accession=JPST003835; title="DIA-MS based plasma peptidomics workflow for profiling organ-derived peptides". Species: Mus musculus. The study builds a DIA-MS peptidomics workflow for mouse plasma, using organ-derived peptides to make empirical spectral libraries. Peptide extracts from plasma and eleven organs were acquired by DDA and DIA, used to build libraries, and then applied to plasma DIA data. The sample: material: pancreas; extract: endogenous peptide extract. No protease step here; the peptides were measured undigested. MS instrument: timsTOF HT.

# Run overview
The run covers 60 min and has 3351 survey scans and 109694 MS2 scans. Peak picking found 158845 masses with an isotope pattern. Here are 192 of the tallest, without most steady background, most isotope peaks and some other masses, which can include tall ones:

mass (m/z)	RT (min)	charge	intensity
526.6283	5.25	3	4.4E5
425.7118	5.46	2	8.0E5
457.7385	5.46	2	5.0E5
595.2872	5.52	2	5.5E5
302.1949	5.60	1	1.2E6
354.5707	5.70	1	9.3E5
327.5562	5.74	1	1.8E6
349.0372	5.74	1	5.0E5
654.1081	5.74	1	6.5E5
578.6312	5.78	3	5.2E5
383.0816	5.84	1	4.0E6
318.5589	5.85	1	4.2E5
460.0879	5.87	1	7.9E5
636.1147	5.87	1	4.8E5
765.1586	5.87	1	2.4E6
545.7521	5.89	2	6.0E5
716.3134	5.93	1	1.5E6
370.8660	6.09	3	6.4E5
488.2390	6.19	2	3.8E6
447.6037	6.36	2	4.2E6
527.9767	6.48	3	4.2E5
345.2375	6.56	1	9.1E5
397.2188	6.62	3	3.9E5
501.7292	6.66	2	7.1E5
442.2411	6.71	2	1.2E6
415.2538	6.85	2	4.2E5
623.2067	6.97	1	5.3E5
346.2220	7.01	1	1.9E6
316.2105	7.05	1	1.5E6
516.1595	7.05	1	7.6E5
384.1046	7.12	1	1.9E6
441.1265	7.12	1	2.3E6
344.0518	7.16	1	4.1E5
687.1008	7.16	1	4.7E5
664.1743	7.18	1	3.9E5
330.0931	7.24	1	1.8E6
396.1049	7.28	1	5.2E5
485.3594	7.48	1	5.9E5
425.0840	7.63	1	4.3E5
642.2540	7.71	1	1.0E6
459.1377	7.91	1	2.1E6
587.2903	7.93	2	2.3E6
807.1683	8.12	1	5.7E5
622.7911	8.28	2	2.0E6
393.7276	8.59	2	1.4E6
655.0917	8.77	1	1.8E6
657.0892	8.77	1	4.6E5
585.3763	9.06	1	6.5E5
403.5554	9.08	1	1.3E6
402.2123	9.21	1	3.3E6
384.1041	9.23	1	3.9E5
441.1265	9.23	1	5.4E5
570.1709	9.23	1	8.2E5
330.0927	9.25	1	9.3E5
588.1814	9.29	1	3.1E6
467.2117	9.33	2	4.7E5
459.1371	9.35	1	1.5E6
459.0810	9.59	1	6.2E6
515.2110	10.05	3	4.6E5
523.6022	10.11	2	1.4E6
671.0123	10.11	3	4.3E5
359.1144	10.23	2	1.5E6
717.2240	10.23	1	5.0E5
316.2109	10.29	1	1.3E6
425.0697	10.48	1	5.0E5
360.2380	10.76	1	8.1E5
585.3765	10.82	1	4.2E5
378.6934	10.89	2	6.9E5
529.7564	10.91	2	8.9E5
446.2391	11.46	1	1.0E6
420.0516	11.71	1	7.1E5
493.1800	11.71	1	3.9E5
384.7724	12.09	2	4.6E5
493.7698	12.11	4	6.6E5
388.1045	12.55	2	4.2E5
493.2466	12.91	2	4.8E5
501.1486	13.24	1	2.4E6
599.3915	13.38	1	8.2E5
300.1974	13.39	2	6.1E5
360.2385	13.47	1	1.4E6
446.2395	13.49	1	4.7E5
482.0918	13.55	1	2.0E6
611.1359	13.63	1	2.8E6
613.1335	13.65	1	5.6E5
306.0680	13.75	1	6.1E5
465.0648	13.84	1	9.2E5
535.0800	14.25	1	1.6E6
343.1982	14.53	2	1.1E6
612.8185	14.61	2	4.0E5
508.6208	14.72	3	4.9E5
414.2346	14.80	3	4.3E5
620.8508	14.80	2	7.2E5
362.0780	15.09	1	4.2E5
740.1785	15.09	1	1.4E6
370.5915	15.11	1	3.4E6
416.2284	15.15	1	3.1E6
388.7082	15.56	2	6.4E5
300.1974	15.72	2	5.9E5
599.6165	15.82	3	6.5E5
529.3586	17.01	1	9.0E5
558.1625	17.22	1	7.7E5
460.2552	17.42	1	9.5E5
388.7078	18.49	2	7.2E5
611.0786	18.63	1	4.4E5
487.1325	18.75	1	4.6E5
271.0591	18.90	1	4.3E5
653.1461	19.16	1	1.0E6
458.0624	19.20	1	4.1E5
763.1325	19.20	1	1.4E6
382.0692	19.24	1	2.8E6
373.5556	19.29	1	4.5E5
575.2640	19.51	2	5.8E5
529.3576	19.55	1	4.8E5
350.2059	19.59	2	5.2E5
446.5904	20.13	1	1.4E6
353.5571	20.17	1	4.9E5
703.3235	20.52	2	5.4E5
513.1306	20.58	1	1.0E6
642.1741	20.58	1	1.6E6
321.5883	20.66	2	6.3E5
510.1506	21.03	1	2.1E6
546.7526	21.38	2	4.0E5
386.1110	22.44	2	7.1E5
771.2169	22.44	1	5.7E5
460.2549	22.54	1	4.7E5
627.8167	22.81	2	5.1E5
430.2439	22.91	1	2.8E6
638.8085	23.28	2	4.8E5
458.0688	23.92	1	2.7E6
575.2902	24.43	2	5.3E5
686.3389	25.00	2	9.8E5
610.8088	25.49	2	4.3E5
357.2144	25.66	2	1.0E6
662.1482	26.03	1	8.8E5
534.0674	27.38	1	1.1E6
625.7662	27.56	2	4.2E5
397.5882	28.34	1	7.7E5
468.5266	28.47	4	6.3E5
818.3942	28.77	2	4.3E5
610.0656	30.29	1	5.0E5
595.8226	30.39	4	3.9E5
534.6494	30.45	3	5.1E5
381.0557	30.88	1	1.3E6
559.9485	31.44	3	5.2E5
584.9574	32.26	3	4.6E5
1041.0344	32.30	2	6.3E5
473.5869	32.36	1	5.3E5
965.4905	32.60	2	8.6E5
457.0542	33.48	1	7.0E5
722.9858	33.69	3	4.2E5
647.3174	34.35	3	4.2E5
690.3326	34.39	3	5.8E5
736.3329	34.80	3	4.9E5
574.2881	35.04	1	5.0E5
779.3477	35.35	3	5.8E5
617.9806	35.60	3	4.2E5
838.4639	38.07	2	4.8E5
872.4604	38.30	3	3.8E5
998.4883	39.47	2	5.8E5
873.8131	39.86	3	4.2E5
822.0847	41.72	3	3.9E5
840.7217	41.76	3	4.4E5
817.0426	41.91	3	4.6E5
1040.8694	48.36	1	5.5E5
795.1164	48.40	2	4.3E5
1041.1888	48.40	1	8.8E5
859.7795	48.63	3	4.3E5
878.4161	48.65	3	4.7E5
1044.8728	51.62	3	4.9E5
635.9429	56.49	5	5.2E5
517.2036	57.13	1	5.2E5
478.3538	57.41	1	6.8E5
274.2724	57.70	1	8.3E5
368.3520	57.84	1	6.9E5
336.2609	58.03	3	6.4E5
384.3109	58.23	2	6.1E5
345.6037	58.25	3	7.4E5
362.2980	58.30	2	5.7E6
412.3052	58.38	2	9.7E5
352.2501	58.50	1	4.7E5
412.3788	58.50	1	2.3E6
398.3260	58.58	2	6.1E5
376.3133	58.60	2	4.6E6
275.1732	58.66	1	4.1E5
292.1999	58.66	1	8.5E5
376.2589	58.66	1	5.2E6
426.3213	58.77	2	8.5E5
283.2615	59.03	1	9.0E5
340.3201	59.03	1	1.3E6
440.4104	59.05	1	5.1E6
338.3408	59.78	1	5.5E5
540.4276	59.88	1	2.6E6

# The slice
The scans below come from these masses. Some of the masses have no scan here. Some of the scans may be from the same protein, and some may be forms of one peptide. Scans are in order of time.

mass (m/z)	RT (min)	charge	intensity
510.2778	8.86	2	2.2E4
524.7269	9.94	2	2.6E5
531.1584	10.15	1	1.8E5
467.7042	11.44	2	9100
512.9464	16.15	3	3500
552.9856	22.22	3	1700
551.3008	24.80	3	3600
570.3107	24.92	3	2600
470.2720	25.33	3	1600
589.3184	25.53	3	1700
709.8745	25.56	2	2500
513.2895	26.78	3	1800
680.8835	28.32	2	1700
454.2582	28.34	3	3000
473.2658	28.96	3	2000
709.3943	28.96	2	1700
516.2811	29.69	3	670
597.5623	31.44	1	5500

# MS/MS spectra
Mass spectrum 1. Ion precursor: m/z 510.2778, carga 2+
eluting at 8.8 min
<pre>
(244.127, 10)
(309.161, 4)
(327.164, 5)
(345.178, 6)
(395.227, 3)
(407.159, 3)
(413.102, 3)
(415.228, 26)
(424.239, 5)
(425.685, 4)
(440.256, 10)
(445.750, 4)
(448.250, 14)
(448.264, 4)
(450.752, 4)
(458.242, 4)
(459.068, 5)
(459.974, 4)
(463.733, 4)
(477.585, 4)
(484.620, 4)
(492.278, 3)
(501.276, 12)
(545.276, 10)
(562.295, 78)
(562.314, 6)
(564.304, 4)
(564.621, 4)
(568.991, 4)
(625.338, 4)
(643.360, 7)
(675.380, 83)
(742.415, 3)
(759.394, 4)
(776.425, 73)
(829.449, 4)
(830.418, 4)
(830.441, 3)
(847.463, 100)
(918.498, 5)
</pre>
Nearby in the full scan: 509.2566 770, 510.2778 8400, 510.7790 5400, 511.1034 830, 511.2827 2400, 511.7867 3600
Assignment: TAATLNSRVS (confidence 0.99)
Protein: trypsin (Prss3b, Q9CPN9)
What each peak is: 244.127 = b3, 327.164 = b4-H2O, 345.178 = b4, 415.228 = y8-H2O²⁺, 424.239 = y8²⁺, 440.256 = b5-H2O, 448.250 = y4, 450.752 = y9-H2O²⁺, 501.276 = parent-H2O²⁺, 545.276 = y5-NH3, 562.295 = y5, 675.380 = y6, 759.394 = y7-NH3, 776.425 = y7, 829.449 = y8-H2O, 830.441 = y8-NH3, 847.463 = y8, 918.498 = y9

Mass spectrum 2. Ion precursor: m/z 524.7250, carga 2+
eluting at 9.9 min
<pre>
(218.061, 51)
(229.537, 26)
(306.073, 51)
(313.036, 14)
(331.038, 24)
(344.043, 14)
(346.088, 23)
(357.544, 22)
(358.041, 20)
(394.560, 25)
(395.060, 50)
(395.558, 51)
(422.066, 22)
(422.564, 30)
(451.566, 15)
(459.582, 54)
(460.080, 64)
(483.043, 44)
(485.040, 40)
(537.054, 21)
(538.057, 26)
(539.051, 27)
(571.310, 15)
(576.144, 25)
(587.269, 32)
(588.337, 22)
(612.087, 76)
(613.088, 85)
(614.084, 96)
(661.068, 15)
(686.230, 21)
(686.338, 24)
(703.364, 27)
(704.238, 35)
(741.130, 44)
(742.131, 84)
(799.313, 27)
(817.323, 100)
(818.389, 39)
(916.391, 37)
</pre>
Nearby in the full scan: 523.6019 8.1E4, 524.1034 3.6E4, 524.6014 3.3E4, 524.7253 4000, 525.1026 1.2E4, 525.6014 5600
Assignment: DDDDDKIVGG (confidence 0.99)
Protein: trypsin (Prss3b, Q9CPN9)
What each peak is: 346.088 = b3, 571.310 = y6-NH3, 576.144 = b5, 588.337 = y6, 686.230 = b6-H2O, 686.338 = y7-NH3, 703.364 = y7, 704.238 = b6, 799.313 = b7-H2O, 817.323 = b7, 818.389 = y8, 916.391 = b8

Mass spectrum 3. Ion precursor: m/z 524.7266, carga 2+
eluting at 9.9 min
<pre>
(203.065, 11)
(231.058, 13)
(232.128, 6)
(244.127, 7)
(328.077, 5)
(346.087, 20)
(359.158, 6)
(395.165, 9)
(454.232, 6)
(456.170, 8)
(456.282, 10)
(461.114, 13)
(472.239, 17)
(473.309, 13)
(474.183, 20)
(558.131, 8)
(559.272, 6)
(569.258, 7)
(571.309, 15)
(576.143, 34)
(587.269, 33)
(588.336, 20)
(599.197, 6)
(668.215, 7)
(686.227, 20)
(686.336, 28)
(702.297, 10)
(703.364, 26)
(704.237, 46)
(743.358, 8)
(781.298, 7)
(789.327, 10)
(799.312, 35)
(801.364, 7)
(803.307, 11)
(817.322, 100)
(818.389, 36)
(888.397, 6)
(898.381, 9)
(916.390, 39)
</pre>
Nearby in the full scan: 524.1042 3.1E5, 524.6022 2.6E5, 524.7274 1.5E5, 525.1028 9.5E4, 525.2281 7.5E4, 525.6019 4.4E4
The same precursor as scan 2 and at about the same time. Shared peaks include that scan's b3, b5, b6, b7, b8, y6, y7 and y8.
Assignment: DDDDDKIVGG (confidence 0.99)
Protein: trypsin (Prss3b, Q9CPN9)
What each peak is: 203.065 = a2, 231.058 = b2, 232.128 = y3, 328.077 = b3-H2O, 346.087 = b3, 359.158 = internal DDK, 456.282 = y5-NH3, 461.114 = b4, 472.239 = internal DDKI, 473.309 = y5, 474.183 = internal DDDK, 558.131 = b5-H2O, 571.309 = y6-NH3, 576.143 = b5, 588.336 = y6, 686.227 = b6-H2O, 686.336 = y7-NH3, 703.364 = y7, 704.237 = b6, 789.327 = a7, 799.312 = b7-H2O, 801.364 = y8-NH3, 817.322 = b7, 818.389 = y8, 888.397 = a8, 898.381 = b8-H2O, 916.390 = b8

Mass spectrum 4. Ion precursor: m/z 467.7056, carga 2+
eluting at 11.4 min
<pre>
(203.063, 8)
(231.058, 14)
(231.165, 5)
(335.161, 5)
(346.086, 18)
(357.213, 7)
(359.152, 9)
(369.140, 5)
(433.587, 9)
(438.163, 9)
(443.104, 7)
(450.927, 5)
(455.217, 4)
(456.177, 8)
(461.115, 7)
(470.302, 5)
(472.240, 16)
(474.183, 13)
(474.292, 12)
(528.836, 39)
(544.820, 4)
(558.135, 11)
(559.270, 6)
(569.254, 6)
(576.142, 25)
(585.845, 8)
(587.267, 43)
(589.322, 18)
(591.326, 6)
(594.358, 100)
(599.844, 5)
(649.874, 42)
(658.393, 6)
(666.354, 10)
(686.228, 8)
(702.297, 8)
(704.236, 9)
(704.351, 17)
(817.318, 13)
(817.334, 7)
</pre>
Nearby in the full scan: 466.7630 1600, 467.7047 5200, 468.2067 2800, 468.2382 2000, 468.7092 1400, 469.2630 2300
Against scan 2, this peptide measures about 114.04 Da lighter. Shared peaks include scan 2's b3, b5, b6 and b7. Shifted by that mass: that scan's y6 to 474.292 (y4 here), y7 to 589.322 (y5 here), y8 to 704.351 (y6 here).
Assignment: DDDDDKIV (confidence 0.99)
Protein: trypsin (Prss3b, Q9CPN9)
What each peak is: 203.063 = a2, 231.058 = b2, 346.086 = b3, 357.213 = internal DKI, 443.104 = b4-H2O, 461.115 = b4, 472.240 = internal DDKI, 474.183 = internal DDDK, 474.292 = y4, 558.135 = b5-H2O, 576.142 = b5, 589.322 = y5, 686.228 = b6-H2O, 704.236 = b6, 704.351 = y6, 817.318 = b7

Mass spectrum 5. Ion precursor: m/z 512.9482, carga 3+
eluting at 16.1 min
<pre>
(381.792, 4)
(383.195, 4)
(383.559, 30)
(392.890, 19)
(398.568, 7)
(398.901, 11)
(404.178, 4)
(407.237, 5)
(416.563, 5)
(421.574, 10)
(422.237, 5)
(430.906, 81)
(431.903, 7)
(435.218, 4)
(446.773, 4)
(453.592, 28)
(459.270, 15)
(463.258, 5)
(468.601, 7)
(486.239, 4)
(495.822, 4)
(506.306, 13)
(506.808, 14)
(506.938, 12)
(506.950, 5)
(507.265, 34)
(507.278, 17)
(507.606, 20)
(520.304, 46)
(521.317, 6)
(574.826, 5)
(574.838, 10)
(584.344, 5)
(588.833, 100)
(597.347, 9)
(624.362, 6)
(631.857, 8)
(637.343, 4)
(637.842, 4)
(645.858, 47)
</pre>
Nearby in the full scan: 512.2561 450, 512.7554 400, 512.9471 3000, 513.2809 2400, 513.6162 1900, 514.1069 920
Assignment: SRIQVRLGEHNID (confidence 0.90)
Protein: trypsin (Prss3b, Q9CPN9)
What each peak is: 431.903 = y11³⁺, 446.773 = b8-H2O²⁺, 506.938 = parent-H2O³⁺, 507.265 = parent-NH3³⁺, 507.278 = parent-H2O³⁺+i, 520.304 = b9²⁺, 584.344 = b5, 588.833 = b10²⁺, 637.343 = b11-NH3²⁺, 637.842 = b11-NH3²⁺+i, 645.858 = b11²⁺

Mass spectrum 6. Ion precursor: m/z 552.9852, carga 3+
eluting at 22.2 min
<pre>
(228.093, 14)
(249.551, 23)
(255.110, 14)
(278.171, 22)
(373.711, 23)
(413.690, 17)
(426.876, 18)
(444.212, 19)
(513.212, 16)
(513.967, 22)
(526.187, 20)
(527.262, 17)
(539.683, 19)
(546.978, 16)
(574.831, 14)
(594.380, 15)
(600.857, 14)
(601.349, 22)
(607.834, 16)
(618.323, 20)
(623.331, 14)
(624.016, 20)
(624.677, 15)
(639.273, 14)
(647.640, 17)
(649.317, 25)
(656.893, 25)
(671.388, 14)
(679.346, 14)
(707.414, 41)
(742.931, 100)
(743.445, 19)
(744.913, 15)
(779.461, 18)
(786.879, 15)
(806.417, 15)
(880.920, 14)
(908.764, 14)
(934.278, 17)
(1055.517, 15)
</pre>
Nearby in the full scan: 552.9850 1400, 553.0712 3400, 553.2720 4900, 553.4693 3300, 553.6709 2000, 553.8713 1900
Assignment: TAATLNSRVSTVALPR (confidence 0.90)
Protein: trypsin (Prss3b, Q9CPN9)
What each peak is: 546.978 = parent-H2O³⁺, 656.893 = y12²⁺, 707.414 = y13²⁺, 742.931 = y14²⁺, 743.445 = y7

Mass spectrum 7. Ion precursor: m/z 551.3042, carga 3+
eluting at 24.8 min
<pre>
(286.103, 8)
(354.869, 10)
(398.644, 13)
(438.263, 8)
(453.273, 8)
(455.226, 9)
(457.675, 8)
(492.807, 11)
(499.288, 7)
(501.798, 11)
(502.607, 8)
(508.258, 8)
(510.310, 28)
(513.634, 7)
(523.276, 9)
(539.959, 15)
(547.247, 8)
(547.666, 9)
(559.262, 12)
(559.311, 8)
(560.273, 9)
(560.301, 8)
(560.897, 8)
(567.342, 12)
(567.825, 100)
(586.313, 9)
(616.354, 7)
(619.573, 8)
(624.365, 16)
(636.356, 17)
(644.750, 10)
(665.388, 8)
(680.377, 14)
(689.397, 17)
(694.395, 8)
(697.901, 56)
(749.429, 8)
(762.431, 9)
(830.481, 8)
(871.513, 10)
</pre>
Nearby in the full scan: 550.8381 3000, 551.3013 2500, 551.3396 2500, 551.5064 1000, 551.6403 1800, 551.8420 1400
Assignment: EQFIDAAKIIRHPN (confidence 0.99)
Protein: trypsin (Prss3b, Q9CPN9)
What each peak is: 501.798 = y9-NH3²⁺, 510.310 = y9²⁺, 523.276 = y4, 559.311 = y10-NH3²⁺, 567.825 = y10²⁺, 624.365 = y11²⁺, 636.356 = y5, 689.397 = y12-NH3²⁺, 697.901 = y12²⁺, 749.429 = y6

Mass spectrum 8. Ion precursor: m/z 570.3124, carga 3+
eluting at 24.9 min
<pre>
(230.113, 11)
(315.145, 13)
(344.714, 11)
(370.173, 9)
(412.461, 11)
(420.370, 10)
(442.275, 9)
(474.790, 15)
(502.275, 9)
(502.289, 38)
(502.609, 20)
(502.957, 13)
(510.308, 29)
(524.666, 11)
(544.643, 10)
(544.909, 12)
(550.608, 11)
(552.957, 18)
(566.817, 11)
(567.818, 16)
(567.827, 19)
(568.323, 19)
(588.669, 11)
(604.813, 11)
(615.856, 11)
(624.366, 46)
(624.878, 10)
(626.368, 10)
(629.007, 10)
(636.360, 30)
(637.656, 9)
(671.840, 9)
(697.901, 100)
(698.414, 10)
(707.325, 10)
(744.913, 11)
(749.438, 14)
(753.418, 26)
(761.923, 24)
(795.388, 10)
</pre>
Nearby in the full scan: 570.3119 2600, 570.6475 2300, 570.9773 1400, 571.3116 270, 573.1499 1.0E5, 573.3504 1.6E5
Against scan 7, this peptide measures about 57.02 Da heavier. Recurring here: scan 7's y5, y6, y9²⁺, y10²⁺, y11²⁺ and y12²⁺.
Assignment: GEQFIDAAKIIRHPN (confidence 0.99)
Protein: trypsin (Prss3b, Q9CPN9)
What each peak is: 230.113 = y2, 474.790 = y8²⁺, 510.308 = y9²⁺, 567.827 = y10²⁺, 568.323 = y10²⁺+i, 615.856 = y11-NH3²⁺, 624.366 = y11²⁺, 636.360 = y5, 697.901 = y12²⁺, 749.438 = y6, 753.418 = y13-NH3²⁺, 761.923 = y13²⁺

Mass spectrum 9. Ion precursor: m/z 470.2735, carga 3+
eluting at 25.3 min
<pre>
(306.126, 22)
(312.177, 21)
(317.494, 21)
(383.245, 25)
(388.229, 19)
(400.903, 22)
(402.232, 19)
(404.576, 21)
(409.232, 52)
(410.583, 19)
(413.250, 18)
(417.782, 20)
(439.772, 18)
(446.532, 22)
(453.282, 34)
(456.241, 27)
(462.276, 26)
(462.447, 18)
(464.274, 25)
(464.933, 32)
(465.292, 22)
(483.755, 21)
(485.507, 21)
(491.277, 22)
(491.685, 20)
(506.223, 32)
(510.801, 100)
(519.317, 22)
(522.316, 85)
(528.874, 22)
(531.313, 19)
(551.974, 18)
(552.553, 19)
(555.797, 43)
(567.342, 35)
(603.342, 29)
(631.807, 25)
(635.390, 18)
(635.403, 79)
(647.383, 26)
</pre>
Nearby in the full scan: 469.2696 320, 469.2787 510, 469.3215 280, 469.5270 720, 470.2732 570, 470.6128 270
Assignment: QFIDAAKIIRHP (confidence 0.99)
Protein: trypsin (Prss3b, Q9CPN9)
What each peak is: 409.232 = y3, 453.282 = y8²⁺, 464.274 = parent-H2O³⁺, 510.801 = y9²⁺, 522.316 = y4, 567.342 = y10²⁺, 635.403 = y5, 647.383 = b11²⁺

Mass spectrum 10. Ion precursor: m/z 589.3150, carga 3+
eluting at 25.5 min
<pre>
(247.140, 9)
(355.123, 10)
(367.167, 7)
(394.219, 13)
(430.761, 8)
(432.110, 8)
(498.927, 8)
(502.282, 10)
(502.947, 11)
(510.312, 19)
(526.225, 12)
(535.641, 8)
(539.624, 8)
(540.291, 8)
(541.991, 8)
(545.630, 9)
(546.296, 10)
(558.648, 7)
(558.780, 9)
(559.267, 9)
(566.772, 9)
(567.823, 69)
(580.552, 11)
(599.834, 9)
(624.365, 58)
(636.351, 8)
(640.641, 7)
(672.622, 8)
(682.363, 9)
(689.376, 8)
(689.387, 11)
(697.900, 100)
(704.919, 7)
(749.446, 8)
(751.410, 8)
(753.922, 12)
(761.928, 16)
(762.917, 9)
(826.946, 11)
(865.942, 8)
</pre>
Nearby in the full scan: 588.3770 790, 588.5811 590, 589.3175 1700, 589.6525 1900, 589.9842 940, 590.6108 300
Compared with scan 8, this peptide measures about 57.01 Da heavier. Shared peaks include scan 8's y5, y6, y9²⁺, y10²⁺, y11²⁺, y12²⁺ and y13²⁺.
Assignment: GGEQFIDAAKIIRHPN (confidence 0.99)
Protein: trypsin (Prss3b, Q9CPN9)
What each peak is: 355.123 = b4-NH3, 367.167 = y3, 430.761 = y7-NH3²⁺, 510.312 = y9²⁺, 567.823 = y10²⁺, 624.365 = y11²⁺, 636.351 = y5, 689.387 = y12-NH3²⁺, 697.900 = y12²⁺, 749.446 = y6, 761.928 = y13²⁺

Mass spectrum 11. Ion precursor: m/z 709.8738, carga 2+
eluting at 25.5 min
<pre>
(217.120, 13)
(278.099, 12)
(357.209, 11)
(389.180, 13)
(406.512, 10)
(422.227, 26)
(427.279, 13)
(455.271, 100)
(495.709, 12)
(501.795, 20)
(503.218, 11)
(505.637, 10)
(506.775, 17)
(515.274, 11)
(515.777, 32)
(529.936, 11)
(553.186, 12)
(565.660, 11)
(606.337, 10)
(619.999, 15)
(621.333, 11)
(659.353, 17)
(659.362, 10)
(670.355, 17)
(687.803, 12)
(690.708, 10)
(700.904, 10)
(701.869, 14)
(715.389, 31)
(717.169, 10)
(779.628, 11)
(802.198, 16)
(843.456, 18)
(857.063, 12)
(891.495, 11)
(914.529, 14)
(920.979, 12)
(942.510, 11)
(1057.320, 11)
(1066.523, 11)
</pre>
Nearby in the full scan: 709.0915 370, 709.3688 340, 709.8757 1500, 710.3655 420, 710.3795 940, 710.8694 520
Assignment: RNALPYQVSLNSG (confidence 0.90)
Protein: trypsin (Prss3b, Q9CPN9)
What each peak is: 389.180 = internal PYQ, 422.227 = b7²⁺, 427.279 = a4, 455.271 = b4, 515.274 = b9²⁺, 715.389 = b6, 843.456 = b7, 942.510 = b8

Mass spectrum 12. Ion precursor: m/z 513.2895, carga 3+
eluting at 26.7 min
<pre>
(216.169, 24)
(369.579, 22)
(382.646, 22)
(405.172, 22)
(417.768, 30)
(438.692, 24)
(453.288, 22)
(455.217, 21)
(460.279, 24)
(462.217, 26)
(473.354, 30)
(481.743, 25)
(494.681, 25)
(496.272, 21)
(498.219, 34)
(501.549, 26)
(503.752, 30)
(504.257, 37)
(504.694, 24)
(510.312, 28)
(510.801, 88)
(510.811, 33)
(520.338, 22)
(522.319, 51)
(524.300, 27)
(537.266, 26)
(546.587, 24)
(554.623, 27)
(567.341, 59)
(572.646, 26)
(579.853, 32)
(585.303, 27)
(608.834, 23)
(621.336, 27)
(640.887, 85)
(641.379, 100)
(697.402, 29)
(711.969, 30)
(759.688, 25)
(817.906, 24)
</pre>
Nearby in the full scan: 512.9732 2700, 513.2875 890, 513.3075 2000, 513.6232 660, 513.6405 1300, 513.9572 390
Relative to scan 7, the neutral mass is about 114.04 Da lighter. Shifted by that mass, divided by the ion's charge: scan 7's y5 to 522.319 (y4 here), y9²⁺ to 453.288 (y8²⁺ here), y10²⁺ to 510.801 (y9²⁺ here), y11²⁺ to 567.341 (y10²⁺ here), y12²⁺ to 640.887 (y11²⁺ here).
Assignment: EQFIDAAKIIRHP (confidence 0.99)
Protein: trypsin (Prss3b, Q9CPN9)
What each peak is: 405.172 = b3, 417.768 = y7²⁺, 453.288 = y8²⁺, 510.801 = y9²⁺, 520.338 = internal IIRH, 522.319 = y4, 567.341 = y10²⁺, 640.887 = y11²⁺

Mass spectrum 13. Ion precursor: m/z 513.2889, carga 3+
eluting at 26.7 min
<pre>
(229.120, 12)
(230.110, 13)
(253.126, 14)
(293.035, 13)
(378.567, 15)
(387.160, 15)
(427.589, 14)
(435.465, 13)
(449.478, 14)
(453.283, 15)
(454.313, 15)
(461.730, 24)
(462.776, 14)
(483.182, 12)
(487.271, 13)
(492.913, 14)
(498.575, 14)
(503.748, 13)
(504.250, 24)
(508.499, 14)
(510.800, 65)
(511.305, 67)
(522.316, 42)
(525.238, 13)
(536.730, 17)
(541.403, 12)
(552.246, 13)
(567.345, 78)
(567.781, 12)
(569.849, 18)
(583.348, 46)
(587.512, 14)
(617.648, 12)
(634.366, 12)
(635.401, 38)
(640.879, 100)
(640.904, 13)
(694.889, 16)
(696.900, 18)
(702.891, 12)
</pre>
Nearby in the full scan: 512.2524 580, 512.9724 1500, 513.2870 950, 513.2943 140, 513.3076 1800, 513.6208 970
Same precursor as scan 12 and at about the same time. Shared peaks include that scan's y4, y9²⁺, y10²⁺ and y11²⁺.
Assignment: EQFIDAAKIIRHP (confidence 0.99)
Protein: trypsin (Prss3b, Q9CPN9)
What each peak is: 229.120 = internal ID, 378.567 = y10³⁺, 427.589 = y11³⁺, 504.250 = internal QFID, 510.800 = y9²⁺, 511.305 = y9²⁺+i, 522.316 = y4, 567.345 = y10²⁺, 634.366 = b11-H2O²⁺, 635.401 = y5, 640.879 = y11²⁺, 702.891 = b12-H2O²⁺

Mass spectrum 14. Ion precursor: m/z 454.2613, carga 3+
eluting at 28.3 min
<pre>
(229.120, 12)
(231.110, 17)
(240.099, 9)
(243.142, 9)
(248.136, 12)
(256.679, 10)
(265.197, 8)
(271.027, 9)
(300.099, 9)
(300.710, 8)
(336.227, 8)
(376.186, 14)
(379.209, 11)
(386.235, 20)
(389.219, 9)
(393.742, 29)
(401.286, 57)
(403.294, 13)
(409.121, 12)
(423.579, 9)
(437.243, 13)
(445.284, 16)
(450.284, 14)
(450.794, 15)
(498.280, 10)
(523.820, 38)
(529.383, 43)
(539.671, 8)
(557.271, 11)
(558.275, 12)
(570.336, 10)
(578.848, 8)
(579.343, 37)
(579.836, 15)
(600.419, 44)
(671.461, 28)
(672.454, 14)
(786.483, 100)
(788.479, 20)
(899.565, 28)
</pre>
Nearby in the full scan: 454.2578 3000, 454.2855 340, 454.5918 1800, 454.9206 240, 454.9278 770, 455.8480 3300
Relative to scan 8, the neutral mass is about 348.15 Da lighter. Shifted by that mass, divided by the ion's charge: scan 8's y6 to 401.286 (y3 here), y8²⁺ to 300.710 (y5²⁺ here), y9²⁺ to 336.227 (y6²⁺ here), y10²⁺ to 393.742 (y7²⁺ here), y11²⁺ to 450.284 (y8²⁺ here).
Assignment: GEQFIDAAKIIR (confidence 0.99)
Protein: trypsin (Prss3b, Q9CPN9)
What each peak is: 256.679 = y4-NH3²⁺, 265.197 = y4²⁺, 300.710 = y5²⁺, 336.227 = y6²⁺, 376.186 = internal FID, 389.219 = internal QFI, 393.742 = y7²⁺, 401.286 = y3, 450.284 = y8²⁺, 523.820 = y9²⁺, 529.383 = y4, 557.271 = b5-H2O, 578.848 = y10-H2O²⁺, 579.343 = y10-NH3²⁺, 600.419 = y5, 671.461 = y6, 786.483 = y7, 899.565 = y8

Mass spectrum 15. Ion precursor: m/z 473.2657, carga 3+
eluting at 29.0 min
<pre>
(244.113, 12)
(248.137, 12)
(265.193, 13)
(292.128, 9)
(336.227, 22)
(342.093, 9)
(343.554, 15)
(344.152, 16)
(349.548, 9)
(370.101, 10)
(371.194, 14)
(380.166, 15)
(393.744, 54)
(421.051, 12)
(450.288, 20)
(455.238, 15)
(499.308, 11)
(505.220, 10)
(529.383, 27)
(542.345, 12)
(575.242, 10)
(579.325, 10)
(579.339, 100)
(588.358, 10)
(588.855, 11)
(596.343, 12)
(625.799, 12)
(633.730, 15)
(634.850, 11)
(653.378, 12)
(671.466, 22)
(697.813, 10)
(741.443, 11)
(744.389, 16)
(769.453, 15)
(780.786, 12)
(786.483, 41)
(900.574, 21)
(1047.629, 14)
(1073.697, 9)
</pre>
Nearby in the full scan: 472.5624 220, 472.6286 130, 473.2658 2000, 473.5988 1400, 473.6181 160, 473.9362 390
Against scan 14, the neutral mass is about 57.01 Da heavier. Recurring here: scan 14's y4, y4²⁺, y6, y6²⁺, y7, y7²⁺ and y8²⁺.
Assignment: GGEQFIDAAKIIR (confidence 0.90)
Protein: trypsin (Prss3b, Q9CPN9)
What each peak is: 265.193 = y4²⁺, 336.227 = y6²⁺, 371.194 = internal IDAA, 393.744 = y7²⁺, 450.288 = y8²⁺, 529.383 = y4, 579.339 = y10-NH3²⁺, 671.466 = y6, 769.453 = y7-NH3, 786.483 = y7

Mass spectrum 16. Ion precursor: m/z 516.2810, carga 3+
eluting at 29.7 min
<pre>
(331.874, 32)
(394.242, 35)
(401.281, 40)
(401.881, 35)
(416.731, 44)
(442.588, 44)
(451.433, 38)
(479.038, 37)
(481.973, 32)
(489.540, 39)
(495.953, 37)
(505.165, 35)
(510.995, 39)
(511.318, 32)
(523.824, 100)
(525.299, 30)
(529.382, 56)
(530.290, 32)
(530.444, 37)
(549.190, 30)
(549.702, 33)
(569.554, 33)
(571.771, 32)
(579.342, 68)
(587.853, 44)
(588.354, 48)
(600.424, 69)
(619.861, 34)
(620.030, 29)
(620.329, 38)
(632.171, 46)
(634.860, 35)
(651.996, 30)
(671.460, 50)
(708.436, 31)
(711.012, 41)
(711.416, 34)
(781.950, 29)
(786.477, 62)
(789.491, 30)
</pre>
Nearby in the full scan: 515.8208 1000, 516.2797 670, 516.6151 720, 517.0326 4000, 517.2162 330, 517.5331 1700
Compared with scan 15, this peptide measures about 129.05 Da heavier. The peaks in common include that scan's y4, y6 and y7.
Assignment: EGGEQFIDAAKIIR (confidence 0.99)
Protein: trypsin (Prss3b, Q9CPN9)
What each peak is: 401.281 = y3, 523.824 = y9²⁺, 529.382 = y4, 579.342 = y10-NH3²⁺, 587.853 = y10²⁺, 588.354 = y10²⁺+i, 600.424 = y5, 671.460 = y6, 786.477 = y7

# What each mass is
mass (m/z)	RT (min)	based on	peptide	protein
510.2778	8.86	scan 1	TAATLNSRVS	Prss3b
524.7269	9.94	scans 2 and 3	DDDDDKIVGG	Prss3b
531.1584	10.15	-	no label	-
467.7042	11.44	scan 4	DDDDDKIV	Prss3b
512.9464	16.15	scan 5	SRIQVRLGEHNID	Prss3b
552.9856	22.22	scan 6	TAATLNSRVSTVALPR	Prss3b
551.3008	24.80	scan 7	EQFIDAAKIIRHPN	Prss3b
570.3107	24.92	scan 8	GEQFIDAAKIIRHPN	Prss3b
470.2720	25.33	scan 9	QFIDAAKIIRHP	Prss3b
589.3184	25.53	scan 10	GGEQFIDAAKIIRHPN	Prss3b
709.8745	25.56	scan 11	RNALPYQVSLNSG	Prss3b
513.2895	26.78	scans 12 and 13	EQFIDAAKIIRHP	Prss3b
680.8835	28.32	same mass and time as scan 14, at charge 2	GEQFIDAAKIIR	Prss3b
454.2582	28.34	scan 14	GEQFIDAAKIIR	Prss3b
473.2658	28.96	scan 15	GGEQFIDAAKIIR	Prss3b
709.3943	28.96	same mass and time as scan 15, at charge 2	GGEQFIDAAKIIR	Prss3b
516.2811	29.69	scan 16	EGGEQFIDAAKIIR	Prss3b
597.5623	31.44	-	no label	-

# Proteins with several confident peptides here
- Scans 1, 2, 3, 4, 5, 6, 7, 8, 9, 10, 11, 12, 13, 14, 15 and 16: 14 peptides of trypsin (Prss3b, Q9CPN9). These scans cover residues 19-28, 33-45, 68-80, 83-99 and 116-131 of its 247 residues.